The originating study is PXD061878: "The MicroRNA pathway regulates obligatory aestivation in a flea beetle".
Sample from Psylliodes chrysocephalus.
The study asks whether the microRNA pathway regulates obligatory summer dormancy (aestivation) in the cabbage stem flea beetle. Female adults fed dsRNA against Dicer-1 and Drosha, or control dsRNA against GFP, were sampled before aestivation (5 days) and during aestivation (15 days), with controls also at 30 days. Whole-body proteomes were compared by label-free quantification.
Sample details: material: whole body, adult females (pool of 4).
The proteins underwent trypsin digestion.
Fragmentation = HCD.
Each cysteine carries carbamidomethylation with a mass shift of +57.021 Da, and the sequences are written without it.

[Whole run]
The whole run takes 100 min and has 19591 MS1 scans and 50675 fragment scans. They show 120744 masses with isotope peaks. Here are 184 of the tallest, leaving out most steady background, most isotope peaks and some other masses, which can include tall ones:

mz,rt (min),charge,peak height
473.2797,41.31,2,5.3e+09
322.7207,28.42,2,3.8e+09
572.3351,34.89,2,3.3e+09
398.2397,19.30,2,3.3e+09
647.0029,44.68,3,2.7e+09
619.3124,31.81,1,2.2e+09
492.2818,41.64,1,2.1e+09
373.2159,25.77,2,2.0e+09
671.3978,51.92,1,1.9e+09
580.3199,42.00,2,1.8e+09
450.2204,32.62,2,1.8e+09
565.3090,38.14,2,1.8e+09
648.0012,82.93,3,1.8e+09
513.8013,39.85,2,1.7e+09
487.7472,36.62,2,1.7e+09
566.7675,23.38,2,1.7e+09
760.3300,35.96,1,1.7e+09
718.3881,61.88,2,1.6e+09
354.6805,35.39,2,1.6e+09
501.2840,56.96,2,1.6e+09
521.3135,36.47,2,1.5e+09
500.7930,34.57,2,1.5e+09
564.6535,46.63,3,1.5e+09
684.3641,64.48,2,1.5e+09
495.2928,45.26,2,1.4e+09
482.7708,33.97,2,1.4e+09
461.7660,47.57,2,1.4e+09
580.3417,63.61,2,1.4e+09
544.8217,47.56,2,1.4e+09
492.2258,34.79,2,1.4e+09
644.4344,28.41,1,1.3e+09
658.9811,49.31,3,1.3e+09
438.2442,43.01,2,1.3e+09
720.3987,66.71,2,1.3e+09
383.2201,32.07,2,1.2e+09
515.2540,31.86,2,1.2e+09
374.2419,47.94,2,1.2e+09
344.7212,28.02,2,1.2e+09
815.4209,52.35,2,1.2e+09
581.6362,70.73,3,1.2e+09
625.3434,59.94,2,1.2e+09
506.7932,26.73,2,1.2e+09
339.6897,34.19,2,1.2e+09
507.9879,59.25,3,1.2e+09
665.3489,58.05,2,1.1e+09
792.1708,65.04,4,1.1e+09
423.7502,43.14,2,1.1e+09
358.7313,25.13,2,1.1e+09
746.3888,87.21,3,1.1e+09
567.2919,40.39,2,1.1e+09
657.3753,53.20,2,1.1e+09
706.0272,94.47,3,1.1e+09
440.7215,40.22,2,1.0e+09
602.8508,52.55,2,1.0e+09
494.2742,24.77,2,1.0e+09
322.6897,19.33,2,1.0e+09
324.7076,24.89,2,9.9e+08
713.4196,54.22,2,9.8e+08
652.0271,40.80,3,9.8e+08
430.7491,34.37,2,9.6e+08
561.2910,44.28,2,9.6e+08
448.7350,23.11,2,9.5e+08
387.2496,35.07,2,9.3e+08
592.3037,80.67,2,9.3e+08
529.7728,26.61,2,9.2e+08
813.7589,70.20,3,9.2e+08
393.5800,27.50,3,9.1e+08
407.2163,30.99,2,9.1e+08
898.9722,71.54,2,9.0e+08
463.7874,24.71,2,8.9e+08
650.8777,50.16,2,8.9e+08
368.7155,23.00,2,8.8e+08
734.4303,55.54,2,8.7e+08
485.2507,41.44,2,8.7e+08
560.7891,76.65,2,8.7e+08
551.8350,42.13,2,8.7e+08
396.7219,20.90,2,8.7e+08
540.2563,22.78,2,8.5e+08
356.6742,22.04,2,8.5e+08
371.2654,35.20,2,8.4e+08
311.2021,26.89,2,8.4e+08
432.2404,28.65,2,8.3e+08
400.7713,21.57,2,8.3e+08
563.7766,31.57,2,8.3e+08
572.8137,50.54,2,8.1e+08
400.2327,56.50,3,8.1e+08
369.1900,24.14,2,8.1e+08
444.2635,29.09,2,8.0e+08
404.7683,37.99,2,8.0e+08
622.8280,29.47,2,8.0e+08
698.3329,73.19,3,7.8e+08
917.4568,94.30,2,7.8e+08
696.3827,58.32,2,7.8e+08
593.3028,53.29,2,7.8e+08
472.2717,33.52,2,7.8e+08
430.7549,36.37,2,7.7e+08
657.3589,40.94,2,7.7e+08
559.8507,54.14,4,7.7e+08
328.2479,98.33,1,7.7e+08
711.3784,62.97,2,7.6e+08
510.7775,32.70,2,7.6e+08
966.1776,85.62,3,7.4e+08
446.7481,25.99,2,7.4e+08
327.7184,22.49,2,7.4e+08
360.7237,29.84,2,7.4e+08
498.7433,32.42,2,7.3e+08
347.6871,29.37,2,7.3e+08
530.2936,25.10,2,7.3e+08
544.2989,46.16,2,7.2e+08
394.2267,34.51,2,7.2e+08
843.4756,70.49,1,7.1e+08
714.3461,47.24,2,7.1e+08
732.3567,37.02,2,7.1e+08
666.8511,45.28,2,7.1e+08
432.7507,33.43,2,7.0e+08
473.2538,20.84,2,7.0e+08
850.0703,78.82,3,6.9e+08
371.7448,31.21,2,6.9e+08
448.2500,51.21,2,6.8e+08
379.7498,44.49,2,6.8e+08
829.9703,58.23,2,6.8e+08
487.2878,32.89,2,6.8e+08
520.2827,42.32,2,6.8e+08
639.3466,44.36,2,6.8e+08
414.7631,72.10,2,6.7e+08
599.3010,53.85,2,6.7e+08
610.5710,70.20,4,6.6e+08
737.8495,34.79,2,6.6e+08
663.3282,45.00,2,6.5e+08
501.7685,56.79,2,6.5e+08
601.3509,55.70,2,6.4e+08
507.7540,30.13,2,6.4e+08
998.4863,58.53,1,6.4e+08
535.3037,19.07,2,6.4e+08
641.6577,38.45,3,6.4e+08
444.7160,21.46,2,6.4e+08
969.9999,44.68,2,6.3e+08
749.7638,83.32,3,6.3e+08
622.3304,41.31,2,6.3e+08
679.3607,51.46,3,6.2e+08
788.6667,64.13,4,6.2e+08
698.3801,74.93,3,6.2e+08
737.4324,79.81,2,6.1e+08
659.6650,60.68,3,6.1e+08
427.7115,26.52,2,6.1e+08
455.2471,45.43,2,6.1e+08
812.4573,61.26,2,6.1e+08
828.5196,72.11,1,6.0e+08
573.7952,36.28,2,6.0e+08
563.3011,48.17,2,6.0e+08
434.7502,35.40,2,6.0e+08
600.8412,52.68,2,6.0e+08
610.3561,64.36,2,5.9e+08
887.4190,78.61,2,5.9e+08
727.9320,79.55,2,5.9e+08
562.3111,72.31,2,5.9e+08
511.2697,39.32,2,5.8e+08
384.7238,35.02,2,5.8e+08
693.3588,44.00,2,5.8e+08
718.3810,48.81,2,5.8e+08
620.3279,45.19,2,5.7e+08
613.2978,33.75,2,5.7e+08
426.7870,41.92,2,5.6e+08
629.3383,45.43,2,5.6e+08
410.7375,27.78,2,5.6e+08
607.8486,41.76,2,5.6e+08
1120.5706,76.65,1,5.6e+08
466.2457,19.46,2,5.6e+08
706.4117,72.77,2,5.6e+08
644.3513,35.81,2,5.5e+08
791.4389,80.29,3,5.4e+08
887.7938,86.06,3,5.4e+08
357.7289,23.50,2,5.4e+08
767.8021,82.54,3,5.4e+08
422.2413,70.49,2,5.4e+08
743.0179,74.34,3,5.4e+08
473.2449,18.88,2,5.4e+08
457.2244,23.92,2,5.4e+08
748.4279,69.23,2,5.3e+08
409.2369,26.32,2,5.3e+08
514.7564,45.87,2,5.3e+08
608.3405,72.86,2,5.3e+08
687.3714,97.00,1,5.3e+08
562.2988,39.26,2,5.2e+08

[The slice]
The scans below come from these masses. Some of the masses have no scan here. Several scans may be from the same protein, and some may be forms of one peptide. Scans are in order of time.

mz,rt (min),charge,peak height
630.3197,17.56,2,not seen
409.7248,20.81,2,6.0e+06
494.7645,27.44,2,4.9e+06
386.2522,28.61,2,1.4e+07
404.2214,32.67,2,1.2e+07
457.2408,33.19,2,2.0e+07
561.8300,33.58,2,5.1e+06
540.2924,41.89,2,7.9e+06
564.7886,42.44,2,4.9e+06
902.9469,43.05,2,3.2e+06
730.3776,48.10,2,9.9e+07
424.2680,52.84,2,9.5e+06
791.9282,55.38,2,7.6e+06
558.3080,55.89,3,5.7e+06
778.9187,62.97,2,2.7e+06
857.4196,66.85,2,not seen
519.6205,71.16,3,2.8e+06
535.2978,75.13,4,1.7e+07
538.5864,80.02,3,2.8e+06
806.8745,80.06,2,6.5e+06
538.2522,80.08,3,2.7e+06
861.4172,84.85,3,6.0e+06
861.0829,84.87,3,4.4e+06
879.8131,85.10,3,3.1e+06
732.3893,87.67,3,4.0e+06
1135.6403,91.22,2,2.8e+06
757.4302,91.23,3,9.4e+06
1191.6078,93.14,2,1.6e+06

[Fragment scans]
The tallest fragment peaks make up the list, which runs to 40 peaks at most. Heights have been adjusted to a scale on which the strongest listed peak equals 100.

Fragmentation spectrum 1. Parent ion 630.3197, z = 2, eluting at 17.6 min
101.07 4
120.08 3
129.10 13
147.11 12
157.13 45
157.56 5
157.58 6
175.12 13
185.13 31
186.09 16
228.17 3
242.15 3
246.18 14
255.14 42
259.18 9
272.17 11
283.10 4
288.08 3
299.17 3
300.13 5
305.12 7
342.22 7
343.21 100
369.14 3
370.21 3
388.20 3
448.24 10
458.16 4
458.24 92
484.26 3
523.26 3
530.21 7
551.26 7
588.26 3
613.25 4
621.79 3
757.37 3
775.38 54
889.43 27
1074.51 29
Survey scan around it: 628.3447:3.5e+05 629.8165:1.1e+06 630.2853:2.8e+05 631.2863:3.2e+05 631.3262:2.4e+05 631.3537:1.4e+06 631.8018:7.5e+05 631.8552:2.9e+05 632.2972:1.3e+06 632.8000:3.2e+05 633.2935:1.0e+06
ID: unknown

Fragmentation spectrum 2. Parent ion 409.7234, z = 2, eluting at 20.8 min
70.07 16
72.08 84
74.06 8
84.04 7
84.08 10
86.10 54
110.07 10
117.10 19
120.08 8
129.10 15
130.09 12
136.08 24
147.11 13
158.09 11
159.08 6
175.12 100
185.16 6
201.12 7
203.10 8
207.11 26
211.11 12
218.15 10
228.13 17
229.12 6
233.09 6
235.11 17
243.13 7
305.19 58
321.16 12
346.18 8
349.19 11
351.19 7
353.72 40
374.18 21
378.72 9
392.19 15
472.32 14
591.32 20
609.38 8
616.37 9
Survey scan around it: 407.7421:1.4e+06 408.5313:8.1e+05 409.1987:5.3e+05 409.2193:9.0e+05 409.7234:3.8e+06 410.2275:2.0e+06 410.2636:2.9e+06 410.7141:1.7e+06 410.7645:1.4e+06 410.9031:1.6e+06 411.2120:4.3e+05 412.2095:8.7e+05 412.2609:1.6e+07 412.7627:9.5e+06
ID: VQLEMAK
Match confidence: more likely than not
Peak labels:
* 72.08 = imm. V
* 84.04 = imm. E-H2O
* 84.08 = imm. K-NH3
* 86.10 = imm. L/I
* 129.10 = y(1)-H2O
* 130.09 = y(1)-NH3
* 147.11 = y(1)
* 201.12 = y(2)-NH3
* 211.11 = b(2)-NH3
* 218.15 = y(2)
* 228.13 = b(2)
* 349.19 = y(3)
* 351.19 = y(6)-H2O^2+
* 591.32 = y(5)

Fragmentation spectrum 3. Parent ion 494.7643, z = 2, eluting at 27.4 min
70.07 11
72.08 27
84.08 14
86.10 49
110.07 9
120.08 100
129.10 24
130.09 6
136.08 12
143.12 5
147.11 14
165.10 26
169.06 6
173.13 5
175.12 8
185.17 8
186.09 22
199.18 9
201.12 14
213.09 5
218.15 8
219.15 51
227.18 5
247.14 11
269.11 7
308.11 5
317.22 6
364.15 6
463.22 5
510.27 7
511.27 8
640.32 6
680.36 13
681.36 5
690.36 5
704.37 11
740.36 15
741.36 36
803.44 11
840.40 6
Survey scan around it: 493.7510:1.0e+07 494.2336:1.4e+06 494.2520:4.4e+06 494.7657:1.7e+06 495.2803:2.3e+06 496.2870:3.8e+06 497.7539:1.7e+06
ID: GQVFEVGPR
Match confidence: highly likely
Peak labels:
* 70.07 = imm. P
* 72.08 = imm. V
* 120.08 = imm. F
* 169.06 = b(2)-NH3
* 175.12 = y(1)
* 186.09 = b(2)
* 704.37 = y(6)
* 803.44 = y(7)

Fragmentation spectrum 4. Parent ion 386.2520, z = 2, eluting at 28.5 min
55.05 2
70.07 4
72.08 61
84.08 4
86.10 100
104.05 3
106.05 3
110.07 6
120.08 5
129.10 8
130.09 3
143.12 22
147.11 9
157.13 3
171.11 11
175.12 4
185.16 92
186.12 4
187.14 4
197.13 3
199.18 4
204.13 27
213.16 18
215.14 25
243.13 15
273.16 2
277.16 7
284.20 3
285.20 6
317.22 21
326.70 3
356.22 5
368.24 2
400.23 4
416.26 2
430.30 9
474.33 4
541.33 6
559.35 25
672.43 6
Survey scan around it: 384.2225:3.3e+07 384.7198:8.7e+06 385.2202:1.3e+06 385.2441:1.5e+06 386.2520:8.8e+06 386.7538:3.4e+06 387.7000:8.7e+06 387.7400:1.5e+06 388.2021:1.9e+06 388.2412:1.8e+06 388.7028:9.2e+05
ID: VIEIIGK
Match confidence: almost certain
Peak labels:
* 72.08 = imm. V
* 84.08 = imm. K-NH3
* 86.10 = imm. L/I
* 129.10 = y(1)-H2O
* 130.09 = y(1)-NH3
* 143.12 = internal IG-CO
* 147.11 = y(1)
* 171.11 = internal IG
* 185.16 = a(2)
* 186.12 = y(2)-H2O
* 204.13 = y(2)
* 213.16 = b(2)
* 215.14 = internal IE-CO
* 243.13 = internal IE
* 284.20 = internal IIG
* 317.22 = y(3)
* 356.22 = internal IEI
* 430.30 = y(4)
* 541.33 = y(5)-H2O
* 559.35 = y(5)
* 672.43 = y(6)

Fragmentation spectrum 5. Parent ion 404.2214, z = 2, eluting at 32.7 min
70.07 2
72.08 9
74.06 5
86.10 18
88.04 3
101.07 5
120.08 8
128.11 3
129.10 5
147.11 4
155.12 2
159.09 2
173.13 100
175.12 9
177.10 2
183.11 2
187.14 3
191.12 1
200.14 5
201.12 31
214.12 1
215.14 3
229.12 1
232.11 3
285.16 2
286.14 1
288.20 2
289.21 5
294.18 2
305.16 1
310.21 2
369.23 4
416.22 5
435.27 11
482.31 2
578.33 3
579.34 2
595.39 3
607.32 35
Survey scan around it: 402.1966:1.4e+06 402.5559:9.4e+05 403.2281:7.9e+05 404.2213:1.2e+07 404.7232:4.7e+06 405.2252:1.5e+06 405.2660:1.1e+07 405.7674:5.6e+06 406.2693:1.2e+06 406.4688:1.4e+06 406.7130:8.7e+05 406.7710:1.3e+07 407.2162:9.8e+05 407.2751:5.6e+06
ID: TVGDLFR
Match confidence: about even
Peak labels:
* 72.08 = imm. V
* 74.06 = a(1)
* 86.10 = imm. L/I
* 88.04 = imm. D
* 120.08 = imm. F
* 173.13 = a(2)
* 175.12 = y(1)
* 183.11 = b(2)-H2O
* 201.12 = b(2)
* 229.12 = internal DL
* 305.16 = y(2)-NH3
* 435.27 = y(3)
* 607.32 = y(5)

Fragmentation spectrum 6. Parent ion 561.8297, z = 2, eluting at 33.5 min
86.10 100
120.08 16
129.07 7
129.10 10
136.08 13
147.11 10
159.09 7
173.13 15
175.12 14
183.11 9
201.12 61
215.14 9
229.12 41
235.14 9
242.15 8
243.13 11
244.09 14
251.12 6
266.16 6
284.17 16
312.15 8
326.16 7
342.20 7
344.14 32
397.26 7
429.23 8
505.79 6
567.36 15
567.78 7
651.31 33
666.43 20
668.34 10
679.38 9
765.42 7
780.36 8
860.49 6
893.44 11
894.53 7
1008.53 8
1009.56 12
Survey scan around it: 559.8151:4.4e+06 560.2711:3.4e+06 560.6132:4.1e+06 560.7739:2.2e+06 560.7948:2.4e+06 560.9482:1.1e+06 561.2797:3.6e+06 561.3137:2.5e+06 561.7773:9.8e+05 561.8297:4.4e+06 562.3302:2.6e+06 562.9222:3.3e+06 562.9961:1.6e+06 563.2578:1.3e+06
ID: IDDIVAVIHK
Match confidence: almost certain
Peak labels:
* 86.10 = imm. L/I
* 129.10 = y(1)-H2O
* 147.11 = y(1)
* 201.12 = a(2)
* 229.12 = b(2)
* 266.16 = y(2)-H2O
* 284.17 = y(2)
* 344.14 = b(3)
* 397.26 = y(3)
* 567.36 = y(5)
* 666.43 = y(6)
* 894.53 = y(8)
* 1009.56 = y(9)

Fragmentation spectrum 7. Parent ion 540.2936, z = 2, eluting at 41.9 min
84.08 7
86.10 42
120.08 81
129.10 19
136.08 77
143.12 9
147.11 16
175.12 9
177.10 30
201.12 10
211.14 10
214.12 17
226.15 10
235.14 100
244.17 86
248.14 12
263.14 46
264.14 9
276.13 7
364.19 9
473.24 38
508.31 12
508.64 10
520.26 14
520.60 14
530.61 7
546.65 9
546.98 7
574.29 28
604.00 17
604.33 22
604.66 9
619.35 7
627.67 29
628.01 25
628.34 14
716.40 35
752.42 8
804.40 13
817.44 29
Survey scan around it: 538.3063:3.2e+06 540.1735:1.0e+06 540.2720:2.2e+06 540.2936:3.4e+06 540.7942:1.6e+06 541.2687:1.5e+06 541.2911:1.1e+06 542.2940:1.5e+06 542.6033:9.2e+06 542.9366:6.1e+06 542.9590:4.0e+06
ID: YVTPLFDPK
Match confidence: almost certain
Peak labels:
* 84.08 = imm. K-NH3
* 86.10 = imm. L/I
* 120.08 = imm. F
* 129.10 = y(1)-H2O
* 136.08 = imm. Y
* 147.11 = y(1)
* 201.12 = internal VT
* 211.14 = internal PL
* 226.15 = y(2)-H2O
* 235.14 = a(2)
* 244.17 = y(2)
* 263.14 = b(2)
* 364.19 = b(3)
* 473.24 = internal PLFD
* 619.35 = y(5)
* 716.40 = y(6)
* 817.44 = y(7)

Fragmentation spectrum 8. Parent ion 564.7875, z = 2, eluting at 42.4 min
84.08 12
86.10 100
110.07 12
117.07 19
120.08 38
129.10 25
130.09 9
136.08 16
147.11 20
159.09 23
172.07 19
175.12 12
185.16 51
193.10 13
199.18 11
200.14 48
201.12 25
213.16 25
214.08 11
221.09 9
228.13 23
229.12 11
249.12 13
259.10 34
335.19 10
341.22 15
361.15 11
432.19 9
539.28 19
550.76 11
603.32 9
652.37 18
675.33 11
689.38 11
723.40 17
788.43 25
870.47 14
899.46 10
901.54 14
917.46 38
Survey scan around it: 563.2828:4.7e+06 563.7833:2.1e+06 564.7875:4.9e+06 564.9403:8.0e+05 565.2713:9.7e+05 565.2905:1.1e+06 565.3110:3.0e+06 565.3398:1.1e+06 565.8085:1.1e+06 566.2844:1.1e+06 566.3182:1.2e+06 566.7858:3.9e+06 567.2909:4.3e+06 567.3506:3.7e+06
ID: no confident match

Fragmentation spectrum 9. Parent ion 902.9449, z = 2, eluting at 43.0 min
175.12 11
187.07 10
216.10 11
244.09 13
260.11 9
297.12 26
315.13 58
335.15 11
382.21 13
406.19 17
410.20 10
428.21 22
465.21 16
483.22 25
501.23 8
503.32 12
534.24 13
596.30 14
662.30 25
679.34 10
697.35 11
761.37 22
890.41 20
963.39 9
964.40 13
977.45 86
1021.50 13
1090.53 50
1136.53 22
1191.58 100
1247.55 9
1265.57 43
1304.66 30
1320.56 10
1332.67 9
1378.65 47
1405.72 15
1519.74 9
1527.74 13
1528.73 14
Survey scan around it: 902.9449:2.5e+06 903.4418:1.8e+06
ID: EGVNTLTLSEVQQACR
Match confidence: almost certain
Peak labels:
* 175.12 = y(1)
* 187.07 = b(2)
* 216.10 = internal NT
* 335.15 = y(2)
* 406.19 = y(3)
* 483.22 = b(5)-H2O
* 501.23 = b(5)
* 534.24 = y(4)
* 596.30 = y(10)^2+
* 662.30 = y(5)
* 697.35 = b(7)-H2O
* 761.37 = y(6)
* 890.41 = y(7)
* 977.45 = y(8)
* 1090.53 = y(9)
* 1191.58 = y(10)
* 1304.66 = y(11)
* 1405.72 = y(12)
* 1519.74 = y(13)

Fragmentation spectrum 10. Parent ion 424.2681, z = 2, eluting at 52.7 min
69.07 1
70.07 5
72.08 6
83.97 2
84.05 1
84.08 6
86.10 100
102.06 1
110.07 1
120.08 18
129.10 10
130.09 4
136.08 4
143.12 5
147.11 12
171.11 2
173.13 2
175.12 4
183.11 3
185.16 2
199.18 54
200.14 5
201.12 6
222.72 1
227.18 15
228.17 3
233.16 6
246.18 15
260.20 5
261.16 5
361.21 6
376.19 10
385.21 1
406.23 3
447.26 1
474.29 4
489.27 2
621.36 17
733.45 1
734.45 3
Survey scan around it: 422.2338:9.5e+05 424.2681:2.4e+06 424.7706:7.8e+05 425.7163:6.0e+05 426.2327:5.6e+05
ID: LLFIDVK
Match confidence: highly likely
Peak labels:
* 72.08 = imm. V
* 84.08 = imm. K-NH3
* 86.10 = imm. L/I
* 120.08 = imm. F
* 129.10 = y(1)-H2O
* 130.09 = y(1)-NH3
* 147.11 = y(1)
* 199.18 = a(2)
* 227.18 = b(2)
* 233.16 = internal LF-CO
* 246.18 = y(2)
* 261.16 = internal LF
* 361.21 = y(3)
* 376.19 = internal FID
* 474.29 = y(4)
* 489.27 = internal LFID
* 621.36 = y(5)
* 734.45 = y(6)

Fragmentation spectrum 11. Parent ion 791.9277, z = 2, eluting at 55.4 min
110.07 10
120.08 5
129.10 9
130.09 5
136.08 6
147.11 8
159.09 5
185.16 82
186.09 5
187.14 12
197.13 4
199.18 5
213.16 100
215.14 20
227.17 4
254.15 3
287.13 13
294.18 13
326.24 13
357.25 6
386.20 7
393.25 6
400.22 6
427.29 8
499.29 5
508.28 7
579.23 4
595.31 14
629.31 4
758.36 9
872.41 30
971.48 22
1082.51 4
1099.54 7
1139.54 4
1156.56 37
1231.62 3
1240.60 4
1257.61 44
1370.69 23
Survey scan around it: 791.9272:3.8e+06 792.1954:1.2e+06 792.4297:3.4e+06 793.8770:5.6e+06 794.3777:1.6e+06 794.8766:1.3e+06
ID: VIITGQVNYSDVFK
Match confidence: almost certain
Peak labels:
* 120.08 = imm. F
* 129.10 = y(1)-H2O
* 130.09 = y(1)-NH3
* 136.08 = imm. Y
* 147.11 = y(1)
* 185.16 = a(2)
* 186.09 = internal GQ
* 187.14 = internal IT-CO
* 197.13 = internal IT-H2O
* 199.18 = internal II-CO
* 213.16 = b(2)
* 215.14 = internal IT
* 227.17 = internal II
* 287.13 = internal TGQ
* 294.18 = y(2)
* 326.24 = b(3)
* 386.20 = internal TGQV
* 393.25 = y(3)
* 400.22 = internal ITGQ
* 427.29 = b(4)
* 508.28 = y(4)
* 595.31 = y(5)
* 629.31 = y(11)^2+
* 872.41 = y(7)
* 971.48 = y(8)
* 1082.51 = y(9)-NH3
* 1099.54 = y(9)
* 1139.54 = y(10)-NH3
* 1156.56 = y(10)
* 1257.61 = y(11)
* 1370.69 = y(12)

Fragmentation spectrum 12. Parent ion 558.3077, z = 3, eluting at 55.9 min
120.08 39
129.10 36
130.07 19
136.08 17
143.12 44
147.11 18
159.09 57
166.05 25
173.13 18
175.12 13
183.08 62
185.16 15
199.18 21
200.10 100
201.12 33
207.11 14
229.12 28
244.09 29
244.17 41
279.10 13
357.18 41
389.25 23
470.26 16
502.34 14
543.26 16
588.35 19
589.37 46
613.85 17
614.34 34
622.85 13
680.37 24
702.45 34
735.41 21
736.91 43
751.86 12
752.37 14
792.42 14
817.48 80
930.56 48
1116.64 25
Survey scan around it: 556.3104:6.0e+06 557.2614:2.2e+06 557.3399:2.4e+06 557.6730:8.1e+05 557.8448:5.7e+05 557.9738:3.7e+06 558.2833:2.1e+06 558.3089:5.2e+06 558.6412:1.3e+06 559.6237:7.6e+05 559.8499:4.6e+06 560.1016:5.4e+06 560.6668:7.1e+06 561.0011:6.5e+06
ID: AQLDQWLDLSLNKK as its M+1 isotope
Match confidence: almost certain
Peak labels:
* 129.10 = y(1)-H2O
* 147.11 = y(1)
* 159.09 = imm. W
* 173.13 = internal LS-CO
* 183.08 = b(2)-NH3
* 200.10 = b(2)
* 201.12 = internal LS
* 229.12 = internal LD
* 244.09 = internal DQ
* 357.18 = internal QLD
* 389.25 = y(3)
* 502.34 = y(4)
* 543.26 = internal LDQW
* 589.37 = y(5)
* 613.85 = y(10)-H2O^2+
* 614.34 = y(10)-NH3^2+
* 622.85 = y(10)^2+
* 680.37 = y(11)^2+
* 702.45 = y(6)
* 736.91 = y(12)^2+
* 792.42 = y(13)-NH3^2+
* 817.48 = y(7)
* 930.56 = y(8)
* 1116.64 = y(9)

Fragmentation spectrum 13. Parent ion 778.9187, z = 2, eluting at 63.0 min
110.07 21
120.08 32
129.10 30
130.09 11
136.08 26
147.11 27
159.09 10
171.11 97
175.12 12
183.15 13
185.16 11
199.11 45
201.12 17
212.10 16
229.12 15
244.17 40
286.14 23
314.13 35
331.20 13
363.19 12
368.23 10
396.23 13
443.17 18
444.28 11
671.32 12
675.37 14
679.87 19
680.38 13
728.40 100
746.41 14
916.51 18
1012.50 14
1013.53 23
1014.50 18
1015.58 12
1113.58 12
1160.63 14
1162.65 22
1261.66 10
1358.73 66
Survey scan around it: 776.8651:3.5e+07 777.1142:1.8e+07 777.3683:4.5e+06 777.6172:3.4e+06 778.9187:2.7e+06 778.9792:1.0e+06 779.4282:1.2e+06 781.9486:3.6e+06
ID: TPPTFNLNLDLSPK
Match confidence: almost certain
Peak labels:
* 120.08 = imm. F
* 129.10 = y(1)-H2O
* 130.09 = y(1)-NH3
* 147.11 = y(1)
* 171.11 = a(2)
* 199.11 = b(2)
* 201.12 = internal LS
* 229.12 = internal LD
* 244.17 = y(2)
* 331.20 = y(3)
* 444.28 = y(4)
* 679.87 = y(12)^2+
* 728.40 = y(13)^2+
* 1160.63 = y(10)
* 1358.73 = y(12)

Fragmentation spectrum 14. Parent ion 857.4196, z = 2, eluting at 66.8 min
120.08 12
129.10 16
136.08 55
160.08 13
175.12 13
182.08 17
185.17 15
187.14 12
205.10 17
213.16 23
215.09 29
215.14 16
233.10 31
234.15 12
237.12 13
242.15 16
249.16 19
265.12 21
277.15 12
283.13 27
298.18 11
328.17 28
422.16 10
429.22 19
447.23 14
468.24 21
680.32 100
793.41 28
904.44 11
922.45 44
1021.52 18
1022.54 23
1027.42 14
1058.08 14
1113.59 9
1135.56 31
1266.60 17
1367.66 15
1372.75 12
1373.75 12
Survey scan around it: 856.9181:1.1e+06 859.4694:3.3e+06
ID: MTLTMNVELPDSFSK as its M+1 isotope
Match confidence: almost certain
Peak labels:
* 120.08 = imm. F
* 129.10 = y(1)-H2O
* 187.14 = internal TL-CO
* 205.10 = a(2)
* 215.09 = b(2)-H2O
* 215.14 = internal TL
* 233.10 = b(2)
* 234.15 = y(2)
* 328.17 = b(3)-H2O
* 429.22 = b(4)-H2O
* 468.24 = y(4)
* 680.32 = y(6)
* 793.41 = y(7)
* 904.44 = y(8)-H2O
* 922.45 = y(8)
* 1021.52 = y(9)
* 1135.56 = y(10)
* 1266.60 = y(11)
* 1367.66 = y(12)

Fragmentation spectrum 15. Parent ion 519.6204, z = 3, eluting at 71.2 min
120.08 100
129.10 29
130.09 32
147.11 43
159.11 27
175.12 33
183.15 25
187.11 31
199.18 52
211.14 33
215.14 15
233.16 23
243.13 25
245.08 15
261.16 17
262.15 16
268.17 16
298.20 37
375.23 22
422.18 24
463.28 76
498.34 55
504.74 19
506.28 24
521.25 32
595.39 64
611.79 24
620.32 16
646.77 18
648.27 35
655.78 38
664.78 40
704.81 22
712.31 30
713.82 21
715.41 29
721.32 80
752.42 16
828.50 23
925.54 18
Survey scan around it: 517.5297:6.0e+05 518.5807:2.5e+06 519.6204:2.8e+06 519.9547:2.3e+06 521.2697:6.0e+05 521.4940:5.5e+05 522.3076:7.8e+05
ID: SVLPGILEQVVSCR
Match confidence: highly likely
Peak labels:
* 159.11 = a(2)
* 175.12 = y(1)
* 187.11 = b(2)
* 422.18 = y(3)
* 521.25 = y(4)
* 620.32 = y(5)

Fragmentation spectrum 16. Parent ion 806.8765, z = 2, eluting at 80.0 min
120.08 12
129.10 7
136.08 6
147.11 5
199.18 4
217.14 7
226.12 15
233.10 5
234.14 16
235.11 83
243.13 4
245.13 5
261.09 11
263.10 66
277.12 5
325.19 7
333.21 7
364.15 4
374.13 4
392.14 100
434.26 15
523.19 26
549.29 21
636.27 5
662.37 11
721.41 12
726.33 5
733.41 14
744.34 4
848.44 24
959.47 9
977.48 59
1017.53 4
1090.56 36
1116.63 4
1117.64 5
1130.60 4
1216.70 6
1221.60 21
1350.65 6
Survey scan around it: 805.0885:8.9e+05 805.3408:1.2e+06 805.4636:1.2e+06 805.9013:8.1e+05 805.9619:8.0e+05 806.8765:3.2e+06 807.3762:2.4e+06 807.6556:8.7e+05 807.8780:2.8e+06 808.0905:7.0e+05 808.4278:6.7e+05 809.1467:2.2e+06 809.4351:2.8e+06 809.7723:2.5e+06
ID: DFEMIEDAIDTVSK
Match confidence: almost certain
Peak labels:
* 120.08 = imm. F
* 129.10 = y(1)-H2O
* 147.11 = y(1)
* 217.14 = internal MI-CO
* 233.10 = internal EM-CO
* 234.14 = y(2)
* 235.11 = a(2)
* 243.13 = internal IE
* 245.13 = internal MI
* 261.09 = internal EM
* 263.10 = b(2)
* 277.12 = internal FE
* 333.21 = y(3)
* 364.15 = a(3)
* 392.14 = b(3)
* 434.26 = y(4)
* 523.19 = b(4)
* 549.29 = y(5)
* 636.27 = b(5)
* 662.37 = y(6)
* 733.41 = y(7)
* 848.44 = y(8)
* 959.47 = y(9)-H2O
* 977.48 = y(9)
* 1090.56 = y(10)
* 1221.60 = y(11)
* 1350.65 = y(12)

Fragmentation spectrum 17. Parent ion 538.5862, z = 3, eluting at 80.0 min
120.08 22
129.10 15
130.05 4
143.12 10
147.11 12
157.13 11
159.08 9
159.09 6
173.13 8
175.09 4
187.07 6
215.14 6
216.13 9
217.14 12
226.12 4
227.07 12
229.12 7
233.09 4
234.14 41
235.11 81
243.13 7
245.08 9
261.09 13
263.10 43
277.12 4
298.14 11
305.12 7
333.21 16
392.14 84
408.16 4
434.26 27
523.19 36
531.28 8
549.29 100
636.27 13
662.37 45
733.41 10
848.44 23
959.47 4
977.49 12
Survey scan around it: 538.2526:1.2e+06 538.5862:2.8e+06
ID: DFEMIEDAIDTVSK as its M+1 isotope
Match confidence: almost certain
Peak labels:
* 120.08 = imm. F
* 129.10 = y(1)-H2O
* 147.11 = y(1)
* 159.08 = internal DA-CO
* 187.07 = internal DA
* 215.14 = internal IE-CO
* 216.13 = y(2)-H2O
* 227.07 = internal ED-H2O
* 229.12 = internal ID
* 233.09 = internal EM-CO
* 234.14 = y(2)
* 235.11 = a(2)
* 243.13 = internal IE
* 245.08 = internal ED
* 261.09 = internal EM
* 263.10 = b(2)
* 277.12 = internal FE
* 333.21 = y(3)
* 392.14 = b(3)
* 408.16 = internal FEM
* 434.26 = y(4)
* 523.19 = b(4)
* 531.28 = y(5)-H2O
* 549.29 = y(5)
* 636.27 = b(5)
* 662.37 = y(6)
* 733.41 = y(7)
* 848.44 = y(8)
* 959.47 = y(9)-H2O

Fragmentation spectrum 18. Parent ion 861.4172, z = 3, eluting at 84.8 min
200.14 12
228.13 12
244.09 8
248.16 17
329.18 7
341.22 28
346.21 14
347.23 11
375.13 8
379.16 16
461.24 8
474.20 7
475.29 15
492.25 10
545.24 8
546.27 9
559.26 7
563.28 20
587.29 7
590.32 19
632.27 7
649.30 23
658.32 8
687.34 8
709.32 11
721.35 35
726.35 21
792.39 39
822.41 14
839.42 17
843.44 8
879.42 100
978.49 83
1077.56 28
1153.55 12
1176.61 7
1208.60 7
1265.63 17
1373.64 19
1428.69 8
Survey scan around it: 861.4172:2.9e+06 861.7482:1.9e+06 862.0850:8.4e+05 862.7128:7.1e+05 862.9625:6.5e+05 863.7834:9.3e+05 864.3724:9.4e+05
ID: YTNLAYIGEGAYGMVVSAMDQVTK as its M+1 isotope
Match confidence: almost certain
Peak labels:
* 200.14 = internal NL-CO
* 228.13 = internal NL
* 244.09 = internal DQ
* 248.16 = y(2)
* 329.18 = internal TNL
* 347.23 = y(3)
* 375.13 = internal MDQ
* 379.16 = b(3)
* 474.20 = internal MDQV
* 475.29 = y(4)
* 492.25 = b(4)
* 563.28 = b(5)
* 590.32 = y(5)
* 709.32 = b(6)-NH3
* 721.35 = y(6)
* 726.35 = b(6)
* 792.39 = y(7)
* 822.41 = b(7)-NH3
* 839.42 = b(7)
* 879.42 = y(8)
* 978.49 = y(9)
* 1077.56 = y(10)
* 1153.55 = b(11)
* 1208.60 = y(11)
* 1265.63 = y(12)
* 1373.64 = b(13)
* 1428.69 = y(13)

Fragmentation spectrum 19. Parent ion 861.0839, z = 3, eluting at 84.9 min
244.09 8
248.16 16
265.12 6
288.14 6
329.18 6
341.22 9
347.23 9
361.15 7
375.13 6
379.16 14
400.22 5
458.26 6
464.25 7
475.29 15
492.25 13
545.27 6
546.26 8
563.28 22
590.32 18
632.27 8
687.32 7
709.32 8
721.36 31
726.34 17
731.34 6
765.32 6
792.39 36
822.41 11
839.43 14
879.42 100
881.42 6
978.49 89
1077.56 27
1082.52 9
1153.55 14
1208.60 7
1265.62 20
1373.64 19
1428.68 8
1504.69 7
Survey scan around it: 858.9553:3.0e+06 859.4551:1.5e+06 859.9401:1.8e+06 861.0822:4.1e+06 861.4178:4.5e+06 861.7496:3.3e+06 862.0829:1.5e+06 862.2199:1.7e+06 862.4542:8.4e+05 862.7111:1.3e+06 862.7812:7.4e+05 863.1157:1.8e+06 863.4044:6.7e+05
ID: YTNLAYIGEGAYGMVVSAMDQVTK
Match confidence: almost certain
Peak labels:
* 244.09 = internal DQ
* 248.16 = y(2)
* 265.12 = b(2)
* 288.14 = internal GMV
* 329.18 = internal TNL
* 347.23 = y(3)
* 361.15 = b(3)-H2O
* 375.13 = internal MDQ
* 379.16 = b(3)
* 400.22 = internal TNLA
* 458.26 = y(4)-NH3
* 464.25 = a(4)
* 475.29 = y(4)
* 492.25 = b(4)
* 545.27 = b(5)-H2O
* 546.26 = b(5)-NH3
* 563.28 = b(5)
* 590.32 = y(5)
* 709.32 = b(6)-NH3
* 721.36 = y(6)
* 726.34 = b(6)
* 792.39 = y(7)
* 839.43 = b(7)
* 879.42 = y(8)
* 978.49 = y(9)
* 1077.56 = y(10)
* 1082.52 = b(10)
* 1153.55 = b(11)
* 1208.60 = y(11)
* 1265.62 = y(12)
* 1373.64 = b(13)
* 1428.68 = y(13)
* 1504.69 = b(14)

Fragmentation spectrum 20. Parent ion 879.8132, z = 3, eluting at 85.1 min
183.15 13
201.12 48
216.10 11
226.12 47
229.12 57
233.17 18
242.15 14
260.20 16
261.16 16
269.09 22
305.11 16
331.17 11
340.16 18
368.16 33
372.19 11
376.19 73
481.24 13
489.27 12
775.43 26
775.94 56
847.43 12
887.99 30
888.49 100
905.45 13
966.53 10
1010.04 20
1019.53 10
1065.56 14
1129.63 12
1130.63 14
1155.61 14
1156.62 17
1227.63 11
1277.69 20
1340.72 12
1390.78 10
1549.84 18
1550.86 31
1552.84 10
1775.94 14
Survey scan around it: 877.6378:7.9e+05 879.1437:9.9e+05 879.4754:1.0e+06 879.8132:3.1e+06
ID: DIFLQSGVPQ[+0.9840]PILAHIWALCDIK as its M+2 isotope
Match confidence: more likely than not
Not ruled out: DIFLQSGVPQPILAHIWALCDIK as its M+3 isotope, less likely
Peak labels under the best match:
* 201.12 = a(2)
* 216.10 = internal QS
* 229.12 = b(2)
* 233.17 = internal IF-CO
* 242.15 = internal LQ
* 260.20 = y(2)
* 261.16 = internal IF
* 372.19 = internal QSGV
* 376.19 = b(3)
* 489.27 = b(4)
* 775.43 = y(13)^2+
* 775.94 = y(13)^2+ M+1
* 888.49 = y(15)^2+
* 905.45 = y(7)
* 966.53 = y(17)^2+
* 1010.04 = y(18)^2+
* 1065.56 = y(19)-NH3^2+
* 1130.63 = y(20)^2+
* 1155.61 = y(9)
* 1156.62 = y(9) M+1
* 1549.84 = y(13)
* 1775.94 = y(15)

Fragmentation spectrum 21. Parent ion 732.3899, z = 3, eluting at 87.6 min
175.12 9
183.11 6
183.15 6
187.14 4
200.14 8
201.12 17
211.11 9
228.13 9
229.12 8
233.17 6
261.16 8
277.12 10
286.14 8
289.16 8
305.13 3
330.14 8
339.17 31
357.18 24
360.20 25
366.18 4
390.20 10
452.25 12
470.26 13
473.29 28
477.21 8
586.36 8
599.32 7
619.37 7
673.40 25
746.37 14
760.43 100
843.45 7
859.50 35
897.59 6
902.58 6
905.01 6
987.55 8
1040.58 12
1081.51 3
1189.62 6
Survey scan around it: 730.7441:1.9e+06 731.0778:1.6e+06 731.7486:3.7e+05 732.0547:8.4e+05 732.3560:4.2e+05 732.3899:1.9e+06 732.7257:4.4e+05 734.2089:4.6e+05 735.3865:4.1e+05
ID: EVQLFEIFSNQVSSIIANR as its M+1 isotope
Match confidence: highly likely
Peak labels:
* 175.12 = y(1)
* 200.14 = internal VQ-CO
* 201.12 = a(2)
* 211.11 = b(2)-H2O
* 228.13 = internal VQ
* 229.12 = b(2)
* 233.17 = internal LF-CO
* 261.16 = internal LF
* 277.12 = internal FE
* 289.16 = y(2)
* 339.17 = b(3)-H2O
* 357.18 = b(3)
* 360.20 = y(3)
* 390.20 = internal LFE
* 452.25 = b(4)-H2O
* 470.26 = b(4)
* 473.29 = y(4)
* 477.21 = internal FSNQ
* 586.36 = y(5)
* 599.32 = b(5)-H2O
* 673.40 = y(6)
* 746.37 = b(6)
* 760.43 = y(7)
* 859.50 = y(8)
* 987.55 = y(9)

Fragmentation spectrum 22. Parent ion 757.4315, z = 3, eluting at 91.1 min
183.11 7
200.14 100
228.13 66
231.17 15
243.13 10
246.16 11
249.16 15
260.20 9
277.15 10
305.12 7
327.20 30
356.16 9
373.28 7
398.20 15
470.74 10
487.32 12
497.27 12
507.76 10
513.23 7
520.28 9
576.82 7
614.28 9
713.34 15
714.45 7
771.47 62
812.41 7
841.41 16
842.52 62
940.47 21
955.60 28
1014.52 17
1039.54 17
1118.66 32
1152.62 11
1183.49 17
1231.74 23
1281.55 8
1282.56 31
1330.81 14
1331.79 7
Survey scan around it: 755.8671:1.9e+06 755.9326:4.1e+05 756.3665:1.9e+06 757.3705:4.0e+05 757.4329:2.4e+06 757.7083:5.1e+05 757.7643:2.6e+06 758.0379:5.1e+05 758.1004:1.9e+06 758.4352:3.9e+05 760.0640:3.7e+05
ID: NIVTDPSNVVLYLAGNLNLLK
Match confidence: almost certain
Peak labels:
* 200.14 = a(2)
* 228.13 = b(2)
* 249.16 = internal LY-CO
* 260.20 = y(2)
* 277.15 = internal LY
* 327.20 = b(3)
* 373.28 = y(3)
* 398.20 = internal PSNV
* 487.32 = y(4)
* 497.27 = internal PSNVV
* 714.45 = y(6)
* 771.47 = y(7)
* 841.41 = b(8)
* 842.52 = y(8)
* 940.47 = b(9)
* 955.60 = y(9)
* 1039.54 = b(10)
* 1118.66 = y(10)
* 1152.62 = b(11)
* 1231.74 = y(11)
* 1330.81 = y(12)

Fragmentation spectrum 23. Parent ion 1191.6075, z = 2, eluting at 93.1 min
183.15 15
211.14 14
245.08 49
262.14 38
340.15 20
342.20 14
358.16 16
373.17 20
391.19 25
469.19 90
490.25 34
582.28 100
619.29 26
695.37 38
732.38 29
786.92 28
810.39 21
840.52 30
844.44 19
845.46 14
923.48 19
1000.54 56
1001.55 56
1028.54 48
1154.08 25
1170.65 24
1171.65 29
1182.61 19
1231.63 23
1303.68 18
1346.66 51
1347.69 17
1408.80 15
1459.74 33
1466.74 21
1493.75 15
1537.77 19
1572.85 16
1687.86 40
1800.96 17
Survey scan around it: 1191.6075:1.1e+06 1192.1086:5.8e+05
ID: [-17.0265]-QIDELIDLIDKEEILEVEDK
Match confidence: almost certain
Peak labels:
* 245.08 = internal DE
* 262.14 = y(2)
* 340.15 = b(3)
* 342.20 = internal LID
* 358.16 = internal IDE
* 373.17 = y(3)-H2O
* 391.19 = y(3)
* 469.19 = b(4)
* 490.25 = y(4)
* 582.28 = b(5)
* 619.29 = y(5)
* 695.37 = b(6)
* 732.38 = y(6)
* 786.92 = y(13)^2+
* 810.39 = b(7)
* 844.44 = y(14)^2+
* 845.46 = y(7)
* 923.48 = b(8)
* 1182.61 = precursor-H2O^2+
* 1231.63 = y(10)
* 1346.66 = y(11)
* 1459.74 = y(12)
* 1537.77 = b(13)
* 1572.85 = y(13)
* 1687.86 = y(14)
* 1800.96 = y(15)

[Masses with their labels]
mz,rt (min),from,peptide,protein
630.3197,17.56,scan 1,no label,-
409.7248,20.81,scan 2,VQLEMAK (uncertain),"Mitochondrial proton/calcium exchanger protein (A0A9P0CIM1), if the peptide is right"
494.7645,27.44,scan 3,GQVFEVGPR,Mitogen-activated protein kinase (A0A9P0CZ28)
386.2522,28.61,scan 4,VIEIIGK,Mitochondrial proton/calcium exchanger protein (A0A9P0CIM1)
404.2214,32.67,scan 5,TVGDLFR (uncertain),"Mitochondrial proton/calcium exchanger protein (A0A9P0CIM1), if the peptide is right"
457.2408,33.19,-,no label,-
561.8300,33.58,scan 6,IDDIVAVIHK,Mitochondrial proton/calcium exchanger protein (A0A9P0CIM1)
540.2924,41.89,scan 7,YVTPLFDPK,Peptidase M16C associated domain-containing protein (A0A9P0CYU9)
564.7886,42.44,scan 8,no label,-
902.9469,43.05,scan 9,EGVNTLTLSEVQQACR,Mitochondrial proton/calcium exchanger protein (A0A9P0CIM1)
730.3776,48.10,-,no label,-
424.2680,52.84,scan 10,LLFIDVK,Mitochondrial proton/calcium exchanger protein (A0A9P0CIM1)
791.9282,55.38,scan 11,VIITGQVNYSDVFK,Peptidase M16C associated domain-containing protein (A0A9P0CYU9)
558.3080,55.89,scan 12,AQLDQWLDLSLNKK as its M+1 isotope,Mitochondrial proton/calcium exchanger protein (A0A9P0CIM1)
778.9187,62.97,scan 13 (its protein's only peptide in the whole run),TPPTFNLNLDLSPK,LIM zinc-binding domain-containing protein (A0A9P0D013) (rests on one peptide)
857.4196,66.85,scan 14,MTLTMNVELPDSFSK as its M+1 isotope,G protein-coupled receptor kinase (A0A9P0CEM9)
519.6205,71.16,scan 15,SVLPGILEQVVSCR,Vacuolar protein sorting-associated protein 35 (A0A9P0GF31)
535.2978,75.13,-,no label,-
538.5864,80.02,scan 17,DFEMIEDAIDTVSK as its M+1 isotope,Mitochondrial proton/calcium exchanger protein (A0A9P0CIM1)
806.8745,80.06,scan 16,DFEMIEDAIDTVSK,Mitochondrial proton/calcium exchanger protein (A0A9P0CIM1)
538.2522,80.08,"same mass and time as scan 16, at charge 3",DFEMIEDAIDTVSK,Mitochondrial proton/calcium exchanger protein (A0A9P0CIM1)
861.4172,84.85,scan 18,YTNLAYIGEGAYGMVVSAMDQVTK as its M+1 isotope,Mitogen-activated protein kinase (A0A9P0CZ28)
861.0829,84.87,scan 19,YTNLAYIGEGAYGMVVSAMDQVTK,Mitogen-activated protein kinase (A0A9P0CZ28)
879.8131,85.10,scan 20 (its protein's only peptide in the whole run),DIFLQSGVPQ[+0.9840]PILAHIWALCDIK as its M+2 isotope (uncertain),Epidermal growth factor receptor substrate 15-like 1 (A0A9P0GAJ0) (rests on one peptide)
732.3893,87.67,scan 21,EVQLFEIFSNQVSSIIANR as its M+1 isotope,Vacuolar protein sorting-associated protein 35 (A0A9P0GF31)
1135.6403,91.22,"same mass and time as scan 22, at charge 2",NIVTDPSNVVLYLAGNLNLLK,Peptidase M16C associated domain-containing protein (A0A9P0CYU9)
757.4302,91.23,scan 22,NIVTDPSNVVLYLAGNLNLLK,Peptidase M16C associated domain-containing protein (A0A9P0CYU9)
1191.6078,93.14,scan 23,[-17.0265]-QIDELIDLIDKEEILEVEDK,Mitochondrial proton/calcium exchanger protein (A0A9P0CIM1)

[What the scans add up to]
- Scans 3, 18 and 19: 2 peptides of Mitogen-activated protein kinase (PSYICH_LOCUS8539, A0A9P0CZ28). These scans cover residues 19-51 of its 374 residues.
- Scans 4, 6, 9, 10, 12, 16, 17 and 23: 7 peptides of Mitochondrial proton/calcium exchanger protein (PSYICH_LOCUS748, A0A9P0CIM1). These scans cover residues 144-150, 339-354, 370-383, 512-525, 619-628, 664-670 and 679-698 of its 771 residues. Scans 2 and 5 may belong here too.
- Scans 7, 11 and 22: 3 peptides of Peptidase M16C associated domain-containing protein (PSYICH_LOCUS8755, A0A9P0CYU9). These scans cover residues 224-237, 745-765 and 970-978 of its 1019 residues.
- Scans 15 and 21: 2 peptides of Vacuolar protein sorting-associated protein 35 (PSYICH_LOCUS8854, A0A9P0GF31). These scans cover residues 243-256 and 328-346 of its 819 residues.